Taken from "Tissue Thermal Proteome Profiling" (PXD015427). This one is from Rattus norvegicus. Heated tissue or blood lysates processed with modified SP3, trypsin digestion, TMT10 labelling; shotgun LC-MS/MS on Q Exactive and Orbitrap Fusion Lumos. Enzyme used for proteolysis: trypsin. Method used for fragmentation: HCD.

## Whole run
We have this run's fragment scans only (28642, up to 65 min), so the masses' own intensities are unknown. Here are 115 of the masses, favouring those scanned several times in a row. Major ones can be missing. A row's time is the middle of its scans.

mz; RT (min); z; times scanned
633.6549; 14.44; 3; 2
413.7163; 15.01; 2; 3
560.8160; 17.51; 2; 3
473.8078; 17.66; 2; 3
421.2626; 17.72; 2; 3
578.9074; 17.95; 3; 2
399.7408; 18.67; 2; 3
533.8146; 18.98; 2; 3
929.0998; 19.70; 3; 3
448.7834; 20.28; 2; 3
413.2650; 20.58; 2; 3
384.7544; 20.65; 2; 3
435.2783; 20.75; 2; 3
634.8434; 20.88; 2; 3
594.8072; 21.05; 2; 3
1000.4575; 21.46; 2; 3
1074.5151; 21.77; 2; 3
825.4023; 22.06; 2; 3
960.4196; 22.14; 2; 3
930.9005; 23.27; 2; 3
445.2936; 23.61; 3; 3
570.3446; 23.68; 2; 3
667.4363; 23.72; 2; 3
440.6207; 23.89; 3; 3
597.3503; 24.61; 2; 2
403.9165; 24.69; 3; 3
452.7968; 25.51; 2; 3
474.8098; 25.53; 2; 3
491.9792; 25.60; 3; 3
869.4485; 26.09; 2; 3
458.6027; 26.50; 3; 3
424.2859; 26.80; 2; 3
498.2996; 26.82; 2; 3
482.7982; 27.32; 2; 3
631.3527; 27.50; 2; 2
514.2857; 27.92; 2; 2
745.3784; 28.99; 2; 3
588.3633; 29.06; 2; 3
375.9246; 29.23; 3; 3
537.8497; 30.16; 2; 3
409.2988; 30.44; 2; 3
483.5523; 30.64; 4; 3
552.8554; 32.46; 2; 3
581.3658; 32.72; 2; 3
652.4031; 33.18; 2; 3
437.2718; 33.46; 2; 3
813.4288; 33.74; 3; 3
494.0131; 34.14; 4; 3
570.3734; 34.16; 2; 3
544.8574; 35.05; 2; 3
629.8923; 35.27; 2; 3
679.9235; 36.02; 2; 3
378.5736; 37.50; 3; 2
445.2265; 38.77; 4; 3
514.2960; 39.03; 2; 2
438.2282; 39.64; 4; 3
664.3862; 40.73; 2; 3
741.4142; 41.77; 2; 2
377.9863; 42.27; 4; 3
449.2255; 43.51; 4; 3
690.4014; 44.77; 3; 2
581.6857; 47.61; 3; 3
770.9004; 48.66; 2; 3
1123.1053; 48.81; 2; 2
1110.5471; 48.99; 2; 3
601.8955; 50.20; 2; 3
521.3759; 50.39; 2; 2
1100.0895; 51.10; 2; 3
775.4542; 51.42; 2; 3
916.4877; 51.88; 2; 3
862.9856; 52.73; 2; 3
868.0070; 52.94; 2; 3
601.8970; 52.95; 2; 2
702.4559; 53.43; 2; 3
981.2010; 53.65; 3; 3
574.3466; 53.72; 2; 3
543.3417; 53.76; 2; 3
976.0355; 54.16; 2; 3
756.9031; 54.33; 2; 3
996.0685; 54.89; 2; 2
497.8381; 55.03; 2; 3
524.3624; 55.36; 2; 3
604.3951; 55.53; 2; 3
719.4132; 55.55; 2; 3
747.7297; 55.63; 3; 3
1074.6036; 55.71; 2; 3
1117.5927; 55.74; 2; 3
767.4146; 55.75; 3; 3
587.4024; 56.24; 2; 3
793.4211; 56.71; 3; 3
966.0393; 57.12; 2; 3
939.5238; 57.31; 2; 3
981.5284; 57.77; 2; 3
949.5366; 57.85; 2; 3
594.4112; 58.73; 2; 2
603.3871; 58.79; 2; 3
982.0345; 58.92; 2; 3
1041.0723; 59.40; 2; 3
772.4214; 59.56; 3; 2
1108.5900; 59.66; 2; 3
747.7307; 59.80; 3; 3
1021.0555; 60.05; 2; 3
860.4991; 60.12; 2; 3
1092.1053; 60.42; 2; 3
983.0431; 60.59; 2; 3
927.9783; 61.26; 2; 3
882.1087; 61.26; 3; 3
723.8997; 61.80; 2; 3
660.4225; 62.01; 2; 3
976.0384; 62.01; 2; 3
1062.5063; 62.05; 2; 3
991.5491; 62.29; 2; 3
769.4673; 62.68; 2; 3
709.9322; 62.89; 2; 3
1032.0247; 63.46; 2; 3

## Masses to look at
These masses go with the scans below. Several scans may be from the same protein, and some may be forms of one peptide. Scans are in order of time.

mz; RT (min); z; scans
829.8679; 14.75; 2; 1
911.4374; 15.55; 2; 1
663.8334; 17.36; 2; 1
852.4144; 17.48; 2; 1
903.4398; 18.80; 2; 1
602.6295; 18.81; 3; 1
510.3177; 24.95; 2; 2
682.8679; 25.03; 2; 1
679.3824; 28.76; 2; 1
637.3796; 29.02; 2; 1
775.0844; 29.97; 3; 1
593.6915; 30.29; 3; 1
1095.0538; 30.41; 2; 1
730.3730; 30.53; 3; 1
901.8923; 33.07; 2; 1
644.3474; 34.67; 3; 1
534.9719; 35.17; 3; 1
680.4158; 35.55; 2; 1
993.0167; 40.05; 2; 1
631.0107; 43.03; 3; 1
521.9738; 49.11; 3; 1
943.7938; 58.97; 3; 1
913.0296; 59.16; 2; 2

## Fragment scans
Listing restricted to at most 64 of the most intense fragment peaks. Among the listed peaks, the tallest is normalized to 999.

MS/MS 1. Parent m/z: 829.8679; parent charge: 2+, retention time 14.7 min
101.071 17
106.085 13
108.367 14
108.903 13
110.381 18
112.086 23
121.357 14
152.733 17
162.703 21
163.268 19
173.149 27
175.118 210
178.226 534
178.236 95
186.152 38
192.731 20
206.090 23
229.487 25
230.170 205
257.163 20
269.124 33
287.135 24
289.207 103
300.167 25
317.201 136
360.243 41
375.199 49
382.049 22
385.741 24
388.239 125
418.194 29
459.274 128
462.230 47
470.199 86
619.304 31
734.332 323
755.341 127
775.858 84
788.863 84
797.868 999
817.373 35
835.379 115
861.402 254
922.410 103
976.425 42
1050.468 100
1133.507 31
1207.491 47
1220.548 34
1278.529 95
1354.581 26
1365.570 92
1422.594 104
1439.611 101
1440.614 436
Leading candidate: (+229.16)-SAAC(+57.02)DTSQM(+15.99)SAER (firm, 99%)
Source protein: Bromodomain adjacent to zinc finger domain protein 1A (Baz1a, F1M4U9)
Peaks accounted for:
ion	m/z
precursor-CH4SO++	797.868
b5	734.332
y8-CH4SO	861.402
y1	175.118
intact tag	230.170
b1	317.201
b3	459.274
b2	388.239
b6	835.379
b7	922.410
a1	289.207
b8	1050.468
y12-CH4SO	1278.529
y3	375.199
y4	462.230
y11-CH4SO	1207.491
y9-CH4SO	976.425
a2	360.243
b6-H2O	817.373
b9-CH4SO	1133.507
b4	619.304
y2-NH3	287.135
imm R-NH3	112.086
imm Q	101.071

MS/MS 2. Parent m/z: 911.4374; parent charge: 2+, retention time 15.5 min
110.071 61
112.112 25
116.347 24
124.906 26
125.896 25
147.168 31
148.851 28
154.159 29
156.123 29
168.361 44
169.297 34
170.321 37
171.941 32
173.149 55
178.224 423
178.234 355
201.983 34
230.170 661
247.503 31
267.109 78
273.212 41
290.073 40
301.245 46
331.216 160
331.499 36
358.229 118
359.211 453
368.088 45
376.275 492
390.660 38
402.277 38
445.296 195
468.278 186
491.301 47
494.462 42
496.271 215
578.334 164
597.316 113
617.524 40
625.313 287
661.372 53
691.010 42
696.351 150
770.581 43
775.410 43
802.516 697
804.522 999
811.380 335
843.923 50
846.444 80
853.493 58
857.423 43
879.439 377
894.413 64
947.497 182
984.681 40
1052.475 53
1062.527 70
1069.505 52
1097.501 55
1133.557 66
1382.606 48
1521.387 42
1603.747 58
Leading candidate: (+229.16)-EHEADTANM(+15.99)SDK(+229.16) (firm, 99%)
Source protein: N(alpha)-acetyltransferase 15, NatA auxiliary subunit (Naa15, D3ZD89)
Peaks accounted for:
ion	m/z
intact tag	230.170
y1	376.275
b1	359.211
precursor-CH4SO++	879.439
b5	811.380
b3	625.313
b2	496.271
a2	468.278
y7-CH4SO	947.497
y3	578.334
a1	331.216
b4	696.351
a3	597.316
y8-CH4SO	1062.527
y9-CH4SO	1133.557
b6-H2O	894.413
imm H	110.071
b8	1097.501
y4-CH4SO	661.372
a8	1069.505
b11-CH4SO	1382.606
y2	491.301
y5-CH4SO	775.410

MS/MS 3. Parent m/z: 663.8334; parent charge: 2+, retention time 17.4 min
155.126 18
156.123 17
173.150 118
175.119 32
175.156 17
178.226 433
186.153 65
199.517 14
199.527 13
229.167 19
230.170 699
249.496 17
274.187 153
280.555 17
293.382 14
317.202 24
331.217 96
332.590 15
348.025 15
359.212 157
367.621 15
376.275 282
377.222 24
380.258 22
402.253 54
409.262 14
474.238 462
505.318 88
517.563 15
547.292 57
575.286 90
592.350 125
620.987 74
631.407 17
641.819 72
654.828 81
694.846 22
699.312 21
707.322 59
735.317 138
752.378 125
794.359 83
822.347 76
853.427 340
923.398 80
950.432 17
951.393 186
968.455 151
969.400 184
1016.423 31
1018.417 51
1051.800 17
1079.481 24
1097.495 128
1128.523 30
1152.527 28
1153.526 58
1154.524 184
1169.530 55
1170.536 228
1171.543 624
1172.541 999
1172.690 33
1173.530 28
Leading candidate: (+229.16)-EDTC(+57.02)SEK(+229.16) (firm, 99%)
Source protein: Ubiquitin-conjugating enzyme E2 Q2 (Ube2q2l, A6JZZ5)
Peaks accounted for:
ion	m/z
intact tag	230.170
b2	474.238
y5	853.427
y1	376.275
b6	951.393
b1	359.212
y6	968.455
b4	735.317
y4	752.378
y3	592.350
a1	331.217
b3	575.286
y2	505.318
a5	794.359
precursor-H2O++	654.828
a6	923.398
b5	822.347
a4	707.322
a3	547.292

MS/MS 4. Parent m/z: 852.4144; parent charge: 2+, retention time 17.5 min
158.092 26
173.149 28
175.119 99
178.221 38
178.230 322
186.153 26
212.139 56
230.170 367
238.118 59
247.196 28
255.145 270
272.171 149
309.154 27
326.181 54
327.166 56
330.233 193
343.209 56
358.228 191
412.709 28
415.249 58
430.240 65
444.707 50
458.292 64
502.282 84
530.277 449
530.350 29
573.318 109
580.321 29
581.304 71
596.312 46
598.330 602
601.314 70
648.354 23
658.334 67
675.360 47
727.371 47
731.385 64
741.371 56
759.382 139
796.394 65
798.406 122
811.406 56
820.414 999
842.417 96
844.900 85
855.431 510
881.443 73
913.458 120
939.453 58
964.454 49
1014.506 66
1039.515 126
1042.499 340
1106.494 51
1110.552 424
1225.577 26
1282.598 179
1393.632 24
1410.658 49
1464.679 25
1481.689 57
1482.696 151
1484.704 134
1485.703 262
Leading candidate: (+229.16)-QGDAGTM(+15.99)AEPASAPR (firm, 99%)
Source protein: Uncharacterized protein C9orf40 homolog (Q66H24)
Peaks accounted for:
ion	m/z
precursor-CH4SO++	820.414
y6	598.330
b3	530.277
y12-CH4SO	1110.552
intact tag	230.170
b9-CH4SO	1042.499
y2-NH3	255.145
a1	330.233
b1	358.228
y14-CH4SO	1282.598
y2	272.171
b6	759.382
y11-CH4SO	1039.515
y8	798.406
b8-CH4SO	913.458
a4	573.318
y1	175.119
b7-CH4SO	842.417
a3	502.282
y9-CH4SO	881.443
y6-NH3	581.304
b4	601.314
b5	658.334
y4	430.240
a6	731.385
b2	415.249
internal PASA	327.166
b6-H2O	741.371
y3	343.209
y3-NH3	326.181
b9	1106.494
y7	727.371
y6-H2O	580.321
y1-NH3	158.092
y13-CH4SO	1225.577

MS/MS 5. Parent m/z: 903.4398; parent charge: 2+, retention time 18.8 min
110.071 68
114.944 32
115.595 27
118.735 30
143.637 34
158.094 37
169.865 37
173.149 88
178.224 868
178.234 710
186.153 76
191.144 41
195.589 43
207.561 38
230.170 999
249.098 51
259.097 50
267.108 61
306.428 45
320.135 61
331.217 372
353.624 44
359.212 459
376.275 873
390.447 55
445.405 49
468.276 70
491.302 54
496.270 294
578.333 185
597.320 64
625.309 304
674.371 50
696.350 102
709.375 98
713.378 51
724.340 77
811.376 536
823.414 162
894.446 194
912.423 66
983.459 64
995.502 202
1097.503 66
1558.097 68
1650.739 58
Relative to scan 2, this peptide measures about 16.00 Da lighter. Shared peaks include that scan's b2, b3, b4, b5, b8, y1, y2 and y3.
Leading candidate: (+229.16)-EHEADTANMSDK(+229.16) (firm, 99%)
Source protein: N(alpha)-acetyltransferase 15, NatA auxiliary subunit (Naa15, D3ZD89)
Peaks accounted for:
ion	m/z
intact tag	230.170
y1	376.275
b5	811.376
b1	359.212
a1	331.217
b3	625.309
b2	496.270
y7	995.502
y6	894.446
y3	578.333
y5	823.414
b4	696.350
y4	709.375
y11++	724.340
a2	468.276
imm H	110.071
b6	912.423
b8	1097.503
b7	983.459
a3	597.320
internal HE	267.108
y2	491.302
internal HE-H2O	249.098

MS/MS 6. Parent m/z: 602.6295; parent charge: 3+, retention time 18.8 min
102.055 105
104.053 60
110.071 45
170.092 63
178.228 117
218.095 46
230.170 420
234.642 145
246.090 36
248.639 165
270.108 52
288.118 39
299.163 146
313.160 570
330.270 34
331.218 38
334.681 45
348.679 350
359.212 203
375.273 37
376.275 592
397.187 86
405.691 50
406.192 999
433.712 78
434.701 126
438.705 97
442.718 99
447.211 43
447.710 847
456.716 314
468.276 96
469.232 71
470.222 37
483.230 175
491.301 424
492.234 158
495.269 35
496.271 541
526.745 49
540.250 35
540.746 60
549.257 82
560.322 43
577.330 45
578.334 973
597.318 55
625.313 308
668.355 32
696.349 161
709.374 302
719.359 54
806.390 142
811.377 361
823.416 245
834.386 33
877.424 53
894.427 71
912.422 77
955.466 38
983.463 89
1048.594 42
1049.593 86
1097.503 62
Same neutral mass as scan 5, at another charge and at about the same time. Shared peaks include that scan's b6, b7, b8, y1, y2, y3, y4 and y5.
Leading candidate: (+229.16)-EHEADTANMSDK(+229.16) (firm, 99%)
Source protein: N(alpha)-acetyltransferase 15, NatA auxiliary subunit (Naa15, D3ZD89)
Peaks accounted for:
ion	m/z
b5++	406.192
y3	578.334
b6-H2O++	447.710
y1	376.275
b3++	313.160
b2	496.271
y2	491.301
intact tag	230.170
b5	811.377
b4++	348.679
b6++	456.716
b3	625.313
y4	709.374
y5	823.416
b1	359.212
b7-H2O++	483.230
b2++	248.639
b4	696.349
b7++	492.234
y5-NH3	806.390
imm E	102.055
a2	468.276
b7	983.463
b5-H2O++	397.187
b8++	549.257
b6	912.422
b8	1097.503
imm M	104.053
b8-NH3++	540.746
a3	597.318
y6-NH3	877.424
internal ADT-H2O	270.108
internal NM-CO	218.095
imm H	110.071
y3-H2O	560.322
internal ADT	288.118
a1	331.218
a7	955.466
internal NM	246.090
b8-H2O++	540.250
a4	668.355

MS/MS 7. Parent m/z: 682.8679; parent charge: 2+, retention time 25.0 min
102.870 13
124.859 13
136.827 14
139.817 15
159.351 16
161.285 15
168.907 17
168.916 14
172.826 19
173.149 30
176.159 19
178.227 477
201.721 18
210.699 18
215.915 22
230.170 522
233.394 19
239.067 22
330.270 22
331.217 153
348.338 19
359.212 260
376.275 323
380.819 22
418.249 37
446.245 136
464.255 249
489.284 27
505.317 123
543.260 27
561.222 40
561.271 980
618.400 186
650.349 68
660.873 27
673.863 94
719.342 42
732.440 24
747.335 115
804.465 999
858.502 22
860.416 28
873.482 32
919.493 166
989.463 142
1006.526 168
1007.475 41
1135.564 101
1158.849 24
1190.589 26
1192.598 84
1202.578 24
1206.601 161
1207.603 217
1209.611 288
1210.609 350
Leading candidate: (+229.16)-SEDEGIEK(+229.16) (tentative, 45%); else (+229.16)-SEDEGLEK(+229.16) (tentative, 45%)
Leucine and isoleucine cannot be told apart here.
Source protein: Ubiquitin-conjugating enzyme E2 Q2 (Ube2q2l, A6JZZ5)
Peaks accounted for (first sequence):
ion	m/z
y5	804.465
b3	561.271
intact tag	230.170
y1	376.275
y3	618.400
y6	919.493
b7	989.463
b2	446.245
y2	505.317
b5	747.335
precursor-H2O++	673.863
a5	719.342
a2	418.249
b6	860.416
b3-H2O	543.260

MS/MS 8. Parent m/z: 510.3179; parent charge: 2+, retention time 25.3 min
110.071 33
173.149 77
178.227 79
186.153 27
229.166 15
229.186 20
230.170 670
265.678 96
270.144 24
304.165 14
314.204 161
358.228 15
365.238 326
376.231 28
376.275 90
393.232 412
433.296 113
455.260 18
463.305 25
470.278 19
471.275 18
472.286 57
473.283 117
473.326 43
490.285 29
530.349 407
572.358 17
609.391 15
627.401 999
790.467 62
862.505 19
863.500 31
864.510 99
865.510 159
Leading candidate: RVHPGPK(+229.16) (good, 90%)
Source protein: Selenocysteine insertion sequence-binding protein 2 (Secisbp2, Q9QX72)
Peaks accounted for:
ion	m/z
y4	627.401
intact tag	230.170
b3	393.232
y3	530.349
a3	365.238
y4++	314.204
y1	376.275
y2	473.326
imm H	110.071
b4	490.285
y4-H2O	609.391

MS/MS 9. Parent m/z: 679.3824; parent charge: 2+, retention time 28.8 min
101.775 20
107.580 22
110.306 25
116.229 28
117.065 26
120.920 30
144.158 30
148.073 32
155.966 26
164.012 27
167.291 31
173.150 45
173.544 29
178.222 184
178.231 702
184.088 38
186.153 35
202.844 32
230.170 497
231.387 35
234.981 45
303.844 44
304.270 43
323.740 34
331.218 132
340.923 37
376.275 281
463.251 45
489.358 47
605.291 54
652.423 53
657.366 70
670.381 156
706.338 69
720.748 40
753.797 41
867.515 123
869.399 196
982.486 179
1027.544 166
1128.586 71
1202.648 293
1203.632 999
Leading candidate: (+229.16)-TC(+57.02)GGTYIK(+229.16) (firm, 99%)
Source protein: DNA-dependent metalloprotease SPRTN (Sprtn, D3ZVU1)
Peaks accounted for:
ion	m/z
intact tag	230.170
y1	376.275
b6	869.399
b7	982.486
y7	1027.544
precursor-H2O++	670.381
b1	331.218
y6	867.515
b5	706.338
b4	605.291
y3	652.423
y2	489.358
a2	463.251

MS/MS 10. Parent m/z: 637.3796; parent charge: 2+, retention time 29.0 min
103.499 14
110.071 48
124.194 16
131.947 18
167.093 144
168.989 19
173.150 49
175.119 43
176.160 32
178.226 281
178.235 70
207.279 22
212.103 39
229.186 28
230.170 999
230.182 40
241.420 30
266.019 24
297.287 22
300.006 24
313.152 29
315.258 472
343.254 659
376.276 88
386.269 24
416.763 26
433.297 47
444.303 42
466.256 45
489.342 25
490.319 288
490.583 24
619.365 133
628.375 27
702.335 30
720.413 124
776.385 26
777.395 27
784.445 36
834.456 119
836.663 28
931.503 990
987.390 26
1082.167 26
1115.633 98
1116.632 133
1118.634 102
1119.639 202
Leading candidate: (+229.16)-LPNTEGGK(+229.16) (firm, 98%)
Source protein: NOP protein chaperone 1 (Nopchap1, A0A8I5ZN53)
Peaks accounted for:
ion	m/z
intact tag	230.170
y7	931.503
b1	343.254
a1	315.258
y3	490.319
y4	619.365
y5	720.413
y6	834.456
y1	376.276
y2	433.297
y7++	466.256
internal PN	212.103
b5	784.445
internal PNT	313.152
precursor-H2O++	628.375

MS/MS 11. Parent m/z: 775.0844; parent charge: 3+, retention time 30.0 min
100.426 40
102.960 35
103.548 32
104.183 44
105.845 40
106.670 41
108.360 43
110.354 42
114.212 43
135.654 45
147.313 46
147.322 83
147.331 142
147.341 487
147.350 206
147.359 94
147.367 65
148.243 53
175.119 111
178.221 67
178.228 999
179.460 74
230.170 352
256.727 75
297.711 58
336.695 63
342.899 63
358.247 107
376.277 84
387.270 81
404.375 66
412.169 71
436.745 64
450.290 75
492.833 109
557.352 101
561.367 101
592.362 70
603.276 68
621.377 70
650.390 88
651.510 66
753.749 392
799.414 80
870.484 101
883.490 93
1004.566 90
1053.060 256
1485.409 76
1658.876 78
Leading candidate: (+229.16)-QK(+229.16)PSLTQGSSDSM(+15.99)DVIR (tentative, 50%)
Source protein: Heat shock transcription factor, Y linked 2 (Hsfy2, F7EQV5), if the peptide is right
Peaks accounted for:
ion	m/z
precursor-CH4SO+++	753.749
intact tag	230.170
y1	175.119
b2++	358.247
b6++	557.352
y3	387.270
b4++	450.290
b7++	621.377

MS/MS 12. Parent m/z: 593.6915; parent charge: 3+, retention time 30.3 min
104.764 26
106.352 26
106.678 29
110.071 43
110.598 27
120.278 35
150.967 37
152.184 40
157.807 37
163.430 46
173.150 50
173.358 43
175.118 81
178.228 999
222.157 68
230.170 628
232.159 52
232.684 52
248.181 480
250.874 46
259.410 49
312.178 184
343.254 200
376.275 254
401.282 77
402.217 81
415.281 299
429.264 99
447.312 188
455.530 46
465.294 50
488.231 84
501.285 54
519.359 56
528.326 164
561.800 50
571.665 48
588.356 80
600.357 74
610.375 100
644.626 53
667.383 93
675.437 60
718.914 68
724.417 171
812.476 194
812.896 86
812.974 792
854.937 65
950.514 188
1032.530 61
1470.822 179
Leading candidate: (+229.16)-IK(+229.16)EPENYAK(+229.16) (good, 95%)
Source protein: DNA-dependent metalloprotease SPRTN (Sprtn, D3ZVU1)
Peaks accounted for:
ion	m/z
intact tag	230.170
b3++	415.281
y1	376.275
b1	343.254
y2	447.312
y6	950.514
y4	724.417
b5++	528.326
y3	610.375
y8++	718.914

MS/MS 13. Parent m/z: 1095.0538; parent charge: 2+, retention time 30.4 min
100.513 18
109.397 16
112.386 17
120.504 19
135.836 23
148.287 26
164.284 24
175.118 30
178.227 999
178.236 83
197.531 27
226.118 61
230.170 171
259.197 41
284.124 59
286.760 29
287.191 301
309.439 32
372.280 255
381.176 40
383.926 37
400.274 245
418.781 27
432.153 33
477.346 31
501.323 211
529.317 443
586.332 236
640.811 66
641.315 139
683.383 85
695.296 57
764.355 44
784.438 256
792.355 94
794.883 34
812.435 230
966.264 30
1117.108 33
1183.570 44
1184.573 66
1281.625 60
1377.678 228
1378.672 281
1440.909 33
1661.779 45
Leading candidate: (+229.16)-GLEPGEPPPGEQGEPQVSR (firm, 99%)
Source protein: Uncharacterized protein C9orf40 homolog (Q66H24)
Peaks accounted for:
ion	m/z
b3	529.317
b1	287.191
y13 13C	1378.672
a6	784.438
a2	372.280
b2	400.274
y5	586.332
b6	812.435
y13	1377.678
a3	501.323
intact tag	230.170
b5	683.383
y12++	640.811
internal PQ	226.118
internal EPG	284.124
y11	1183.570
a1	259.197
internal PGEP	381.176
y1	175.118

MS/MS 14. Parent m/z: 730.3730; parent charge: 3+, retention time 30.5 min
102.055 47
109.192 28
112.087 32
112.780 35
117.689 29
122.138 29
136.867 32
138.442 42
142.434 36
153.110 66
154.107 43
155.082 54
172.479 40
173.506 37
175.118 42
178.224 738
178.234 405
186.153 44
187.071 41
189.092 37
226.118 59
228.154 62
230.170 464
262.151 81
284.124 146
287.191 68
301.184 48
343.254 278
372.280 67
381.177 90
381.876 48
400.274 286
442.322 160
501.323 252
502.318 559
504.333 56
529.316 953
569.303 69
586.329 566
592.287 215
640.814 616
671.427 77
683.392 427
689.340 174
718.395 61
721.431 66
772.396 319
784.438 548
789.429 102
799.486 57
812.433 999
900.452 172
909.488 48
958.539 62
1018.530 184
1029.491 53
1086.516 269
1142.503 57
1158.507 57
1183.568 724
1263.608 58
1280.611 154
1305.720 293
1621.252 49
Same neutral mass as scan 13, in a different charge state and at about the same time. The peaks in common include that scan's b2, b3, b5, b6, y1, y5, y11 and y12++.
Leading candidate: (+229.16)-GLEPGEPPPGEQGEPQVSR (firm, 99%)
Source protein: Uncharacterized protein C9orf40 homolog (Q66H24)
Peaks accounted for:
ion	m/z
b6	812.433
b3	529.316
y11	1183.568
y12++	640.814
y5	586.329
a6	784.438
intact tag	230.170
b5	683.392
y7	772.396
b2	400.274
y10	1086.516
a3	501.323
y11++	592.287
y13++	689.340
y8	900.452
y12	1280.611
internal EPG	284.124
internal PGEP	381.177
y2	262.151
y5-NH3	569.303
b1	287.191
a2	372.280
internal PQ	226.118
internal PG	155.082
y9	1029.491
b7	909.488
imm E	102.055
y1	175.118
internal GE	187.071
imm R-NH3	112.087

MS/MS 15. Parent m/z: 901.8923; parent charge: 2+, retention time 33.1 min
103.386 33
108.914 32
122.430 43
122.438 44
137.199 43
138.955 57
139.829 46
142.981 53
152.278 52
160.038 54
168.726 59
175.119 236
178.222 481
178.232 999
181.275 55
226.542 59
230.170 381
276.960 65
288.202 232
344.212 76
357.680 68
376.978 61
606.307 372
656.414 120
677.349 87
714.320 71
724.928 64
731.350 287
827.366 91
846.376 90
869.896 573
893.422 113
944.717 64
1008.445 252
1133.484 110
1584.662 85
Leading candidate: (+229.16)-GGFDATDDAC(+57.02)M(+15.99)ELR (good, 90%)
Source protein: Bromodomain adjacent to zinc finger domain protein 1A (Baz1a, F1M4U9)
Peaks accounted for:
ion	m/z
precursor-CH4SO++	869.896
intact tag	230.170
b4	606.307
y6-CH4SO	731.350
b8	1008.445
y1	175.119
y2	288.202
b7	893.422
y10-CH4SO	1133.484
y7-CH4SO	846.376
b5	677.349
b2	344.212

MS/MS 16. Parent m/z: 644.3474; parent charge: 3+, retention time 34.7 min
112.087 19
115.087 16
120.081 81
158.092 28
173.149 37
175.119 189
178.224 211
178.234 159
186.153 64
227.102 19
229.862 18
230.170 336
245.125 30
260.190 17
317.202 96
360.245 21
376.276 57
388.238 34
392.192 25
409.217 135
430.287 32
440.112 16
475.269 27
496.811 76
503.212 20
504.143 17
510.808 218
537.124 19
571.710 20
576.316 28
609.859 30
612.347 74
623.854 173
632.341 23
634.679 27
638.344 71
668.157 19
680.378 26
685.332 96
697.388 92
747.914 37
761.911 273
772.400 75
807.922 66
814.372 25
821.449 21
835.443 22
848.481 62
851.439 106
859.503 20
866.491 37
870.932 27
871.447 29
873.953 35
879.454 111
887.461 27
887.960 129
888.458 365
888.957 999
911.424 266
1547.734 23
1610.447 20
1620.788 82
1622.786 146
Leading candidate: (+229.16)-SASTSK(+229.16)PEFEFSR (firm, 99%)
Source protein: Selenocysteine insertion sequence-binding protein 2 (Secisbp2, Q9QX72)
Peaks accounted for:
ion	m/z
intact tag	230.170
b10++	761.911
y7	911.424
b6++	510.808
y1	175.119
b8++	623.854
y3	409.217
y5	685.332
b1	317.202
b9++	697.388
imm F	120.081
y11++	772.400
precursor-H2O+++	638.344
y12++	807.922
b2	388.238
y2-NH3	245.125
y1-NH3	158.092
b4	576.316
b3	475.269
y3-NH3	392.192
y6	814.372
b11++	835.443
a2	360.245
internal PEFE	503.212
imm R-NH3	112.087

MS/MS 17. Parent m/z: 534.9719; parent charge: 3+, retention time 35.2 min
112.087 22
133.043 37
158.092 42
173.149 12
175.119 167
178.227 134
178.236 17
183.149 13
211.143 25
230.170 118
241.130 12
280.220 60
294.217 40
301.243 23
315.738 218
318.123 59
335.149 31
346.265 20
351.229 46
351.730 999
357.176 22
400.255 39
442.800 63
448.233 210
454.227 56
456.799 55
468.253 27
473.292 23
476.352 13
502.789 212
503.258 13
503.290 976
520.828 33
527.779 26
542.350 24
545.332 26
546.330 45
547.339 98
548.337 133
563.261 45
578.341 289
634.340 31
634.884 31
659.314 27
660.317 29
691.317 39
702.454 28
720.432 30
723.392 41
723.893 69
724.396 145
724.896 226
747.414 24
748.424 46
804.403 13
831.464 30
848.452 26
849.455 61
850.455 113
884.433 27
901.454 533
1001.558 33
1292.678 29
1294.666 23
Leading candidate: (+229.16)-K(+229.16)DPLQDIC(+57.02)R (firm, 99%)
Source protein: RCG40012, isoform CRA_a (Pgm2l1, A6I6M0)
Peaks accounted for:
ion	m/z
b2++	351.730
y7	901.454
b6++	578.341
y3	448.233
y1	175.119
intact tag	230.170
y2-NH3	318.123
internal DPLQ	454.227
b4++	456.799
y4	563.261
y1-NH3	158.092
b1++	294.217
y5	691.317
b3++	400.255
imm C(cam)	133.043
b5++	520.828
y2	335.149
b7++	634.884
b2	702.454
y7-NH3	884.433
internal PL	211.143
imm R-NH3	112.087
internal LQD	357.176
internal PL-CO	183.149
y6	804.403

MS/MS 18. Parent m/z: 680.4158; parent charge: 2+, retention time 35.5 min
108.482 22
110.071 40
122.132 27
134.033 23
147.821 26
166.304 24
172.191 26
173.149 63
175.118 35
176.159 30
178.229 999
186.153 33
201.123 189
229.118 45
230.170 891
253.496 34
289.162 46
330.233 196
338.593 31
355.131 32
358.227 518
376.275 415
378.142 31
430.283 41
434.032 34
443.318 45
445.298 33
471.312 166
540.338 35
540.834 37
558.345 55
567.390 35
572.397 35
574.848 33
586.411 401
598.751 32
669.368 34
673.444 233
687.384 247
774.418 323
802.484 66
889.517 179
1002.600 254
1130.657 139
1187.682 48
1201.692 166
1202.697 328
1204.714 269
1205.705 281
Leading candidate: (+229.16)-QLSESPLK(+229.16) (firm, 99%)
Source protein: Ectonucleotide pyrophosphatase/phosphodiesterase family member 1 (Enpp1, Q924C3)
Peaks accounted for:
ion	m/z
intact tag	230.170
b1	358.227
y1	376.275
y3	586.411
b5	774.418
y7	1002.600
b4	687.384
y4	673.444
a1	330.233
internal LS	201.123
y6	889.517
b2	471.312
y5	802.484
b3	558.345
a2	443.318
b3-H2O	540.338

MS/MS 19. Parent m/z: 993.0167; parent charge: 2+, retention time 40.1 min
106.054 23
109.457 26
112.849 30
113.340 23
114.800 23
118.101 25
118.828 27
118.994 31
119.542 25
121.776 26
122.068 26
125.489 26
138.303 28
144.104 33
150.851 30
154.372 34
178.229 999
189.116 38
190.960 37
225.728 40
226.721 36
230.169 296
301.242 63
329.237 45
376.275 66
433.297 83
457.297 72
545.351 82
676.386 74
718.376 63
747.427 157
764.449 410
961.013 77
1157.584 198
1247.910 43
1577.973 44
Leading candidate: (+229.16)-VQC(+57.02)TM(+15.99)LQDPSFGK(+229.16) (firm, 99%)
Source protein: Membrane cofactor protein (Cd46, Q9Z0M4)
Peaks accounted for:
ion	m/z
y5	764.449
intact tag	230.169
b8-CH4SO	1157.584
y5-NH3	747.427
y2	433.297
precursor-CH4SO++	961.013
b2	457.297
y1	376.275
a1	301.242
b4	718.376
b1	329.237

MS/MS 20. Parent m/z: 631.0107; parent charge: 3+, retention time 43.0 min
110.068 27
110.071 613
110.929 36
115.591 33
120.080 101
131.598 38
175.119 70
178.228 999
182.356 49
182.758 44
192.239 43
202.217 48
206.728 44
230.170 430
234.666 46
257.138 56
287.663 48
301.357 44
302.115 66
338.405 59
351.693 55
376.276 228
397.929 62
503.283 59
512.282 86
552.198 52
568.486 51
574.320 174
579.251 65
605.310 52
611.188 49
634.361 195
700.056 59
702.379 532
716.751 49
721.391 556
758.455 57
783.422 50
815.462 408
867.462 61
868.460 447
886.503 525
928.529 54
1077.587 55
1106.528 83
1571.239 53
Leading candidate: (+229.16)-IC(+57.02)AQLAHFSEEK(+229.16) (firm, 99%)
Source protein: Bromodomain adjacent to zinc finger domain protein 1A (Baz1a, F1M4U9)
Peaks accounted for:
ion	m/z
imm H	110.071
y4	721.391
b4	702.379
b6	886.503
y5	868.460
intact tag	230.170
b5	815.462
y1	376.276
y3	634.361
b3	574.320
imm F	120.080
b7++	512.282
b2	503.283

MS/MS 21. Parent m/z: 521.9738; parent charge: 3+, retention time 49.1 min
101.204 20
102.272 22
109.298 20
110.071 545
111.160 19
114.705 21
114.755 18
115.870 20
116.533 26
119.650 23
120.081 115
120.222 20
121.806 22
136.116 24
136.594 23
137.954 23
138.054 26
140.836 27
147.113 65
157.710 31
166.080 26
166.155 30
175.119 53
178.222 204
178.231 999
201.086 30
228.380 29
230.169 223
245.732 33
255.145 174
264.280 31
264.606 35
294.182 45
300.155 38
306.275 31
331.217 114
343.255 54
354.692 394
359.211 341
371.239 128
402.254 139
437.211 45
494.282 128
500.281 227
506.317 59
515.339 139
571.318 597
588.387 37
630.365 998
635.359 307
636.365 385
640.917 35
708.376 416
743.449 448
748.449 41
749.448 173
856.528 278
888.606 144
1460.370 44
Leading candidate: (+229.16)-TALDILHAEVPR (firm, 99%)
Source protein: Phospholipase B1, membrane-associated (Plb1, O54728)
Peaks accounted for:
ion	m/z
b4	630.365
y5	571.318
imm H	110.071
b5	743.449
y6	708.376
y6++	354.692
b6	856.528
y4	500.281
intact tag	230.169
y2-NH3	255.145
b3	515.339
b2	402.254
y3	371.239
b1	331.217
y1	175.119
internal HAEV	437.211
internal ALD	300.155
internal AE	201.086

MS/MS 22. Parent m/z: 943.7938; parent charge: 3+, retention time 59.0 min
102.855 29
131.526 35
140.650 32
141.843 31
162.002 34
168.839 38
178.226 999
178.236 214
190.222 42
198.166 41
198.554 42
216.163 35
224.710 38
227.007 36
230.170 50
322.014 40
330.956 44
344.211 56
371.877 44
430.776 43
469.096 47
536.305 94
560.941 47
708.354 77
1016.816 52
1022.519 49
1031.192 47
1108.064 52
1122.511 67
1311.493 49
Leading candidate: (+229.16)-NLQTC(+57.02)M(+15.99)EVLEALC(+57.02)GGSLGDC(+57.02)K(+229.16) (good, 90%)
Source protein: N(alpha)-acetyltransferase 15, NatA auxiliary subunit (Naa15, D3ZD89)
Peaks accounted for:
ion	m/z
y2	536.305
y4	708.354
b7	1122.511
b1	344.211
intact tag	230.170
y8	1022.519

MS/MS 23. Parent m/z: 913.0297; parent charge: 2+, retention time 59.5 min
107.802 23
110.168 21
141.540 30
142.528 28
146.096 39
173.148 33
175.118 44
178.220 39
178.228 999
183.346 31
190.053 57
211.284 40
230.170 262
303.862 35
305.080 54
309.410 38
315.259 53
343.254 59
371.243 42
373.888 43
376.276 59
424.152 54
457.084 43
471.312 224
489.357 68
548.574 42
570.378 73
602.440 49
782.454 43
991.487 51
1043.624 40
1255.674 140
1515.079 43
Leading candidate: (+229.16)-IQVPDYYDIIK(+229.16) (firm, 99%)
Source protein: Bromodomain adjacent to zinc finger domain protein 1A (Baz1a, F1M4U9)
Peaks accounted for:
ion	m/z
intact tag	230.170
b2	471.312
y8	1255.674
b3	570.378
y2	489.357
y1	376.276
b1	343.254
a1	315.259
y3	602.440
b5	782.454

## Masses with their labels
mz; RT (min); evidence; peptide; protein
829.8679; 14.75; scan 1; (+229.16)-SAAC(+57.02)DTSQM(+15.99)SAER; Baz1a
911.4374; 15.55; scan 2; (+229.16)-EHEADTANM(+15.99)SDK(+229.16); Naa15
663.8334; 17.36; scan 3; (+229.16)-EDTC(+57.02)SEK(+229.16); Ube2q2l
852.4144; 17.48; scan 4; (+229.16)-QGDAGTM(+15.99)AEPASAPR; Uncharacterized protein C9orf40 homolog (Q66H24)
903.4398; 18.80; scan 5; (+229.16)-EHEADTANMSDK(+229.16); Naa15
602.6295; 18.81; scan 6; (+229.16)-EHEADTANMSDK(+229.16); Naa15
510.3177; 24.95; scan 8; RVHPGPK(+229.16); Secisbp2
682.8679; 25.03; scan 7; (+229.16)-SEDEGIEK(+229.16) (I or L uncertain); Ube2q2l
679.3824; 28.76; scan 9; (+229.16)-TC(+57.02)GGTYIK(+229.16); Sprtn
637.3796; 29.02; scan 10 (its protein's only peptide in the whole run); (+229.16)-LPNTEGGK(+229.16); Nopchap1 (rests on one peptide)
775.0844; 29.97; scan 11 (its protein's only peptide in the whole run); (+229.16)-QK(+229.16)PSLTQGSSDSM(+15.99)DVIR (uncertain); Hsfy2, if the peptide is right (rests on one peptide)
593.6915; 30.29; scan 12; (+229.16)-IK(+229.16)EPENYAK(+229.16); Sprtn
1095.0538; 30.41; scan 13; (+229.16)-GLEPGEPPPGEQGEPQVSR; Uncharacterized protein C9orf40 homolog (Q66H24)
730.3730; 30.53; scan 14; (+229.16)-GLEPGEPPPGEQGEPQVSR; Uncharacterized protein C9orf40 homolog (Q66H24)
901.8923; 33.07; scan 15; (+229.16)-GGFDATDDAC(+57.02)M(+15.99)ELR; Baz1a
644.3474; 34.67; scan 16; (+229.16)-SASTSK(+229.16)PEFEFSR; Secisbp2
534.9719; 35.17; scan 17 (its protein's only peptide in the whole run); (+229.16)-K(+229.16)DPLQDIC(+57.02)R; Pgm2l1 (rests on one peptide)
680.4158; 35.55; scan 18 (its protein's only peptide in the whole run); (+229.16)-QLSESPLK(+229.16); Enpp1 (rests on one peptide)
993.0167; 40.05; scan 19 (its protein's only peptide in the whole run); (+229.16)-VQC(+57.02)TM(+15.99)LQDPSFGK(+229.16); Cd46 (rests on one peptide)
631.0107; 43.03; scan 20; (+229.16)-IC(+57.02)AQLAHFSEEK(+229.16); Baz1a
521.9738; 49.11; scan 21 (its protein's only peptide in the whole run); (+229.16)-TALDILHAEVPR; Plb1 (rests on one peptide)
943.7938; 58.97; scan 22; (+229.16)-NLQTC(+57.02)M(+15.99)EVLEALC(+57.02)GGSLGDC(+57.02)K(+229.16); Naa15
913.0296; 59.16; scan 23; (+229.16)-IQVPDYYDIIK(+229.16); Baz1a

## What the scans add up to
- Scans 1, 15, 20 and 23: 4 peptides of Bromodomain adjacent to zinc finger domain protein 1A (Baz1a, F1M4U9). These scans cover residues 577-590, 928-939, 959-971 and 1458-1468 of its 1553 residues.
- Scans 2, 5, 6 and 22: 2 peptides of N(alpha)-acetyltransferase 15, NatA auxiliary subunit (Naa15, D3ZD89). These scans cover residues 579-590 and 797-817 of its 865 residues.
- Scans 3 and 7: 2 peptides of Ubiquitin-conjugating enzyme E2 Q2 (Ube2q2l, A6JZZ5). These scans cover residues 159-165 and 167-174 of its 372 residues.
- Scans 4, 13 and 14: 2 peptides of Uncharacterized protein C9orf40 homolog (Q66H24). These scans cover residues 44-58 and 74-92 of its 166 residues.
- Scans 8 and 16: 2 peptides of Selenocysteine insertion sequence-binding protein 2 (Secisbp2, Q9QX72). These scans cover residues 200-212 and 348-354 of its 846 residues.
- Scans 9 and 12: 2 peptides of DNA-dependent metalloprotease SPRTN (Sprtn, D3ZVU1). These scans cover residues 204-220 of its 496 residues.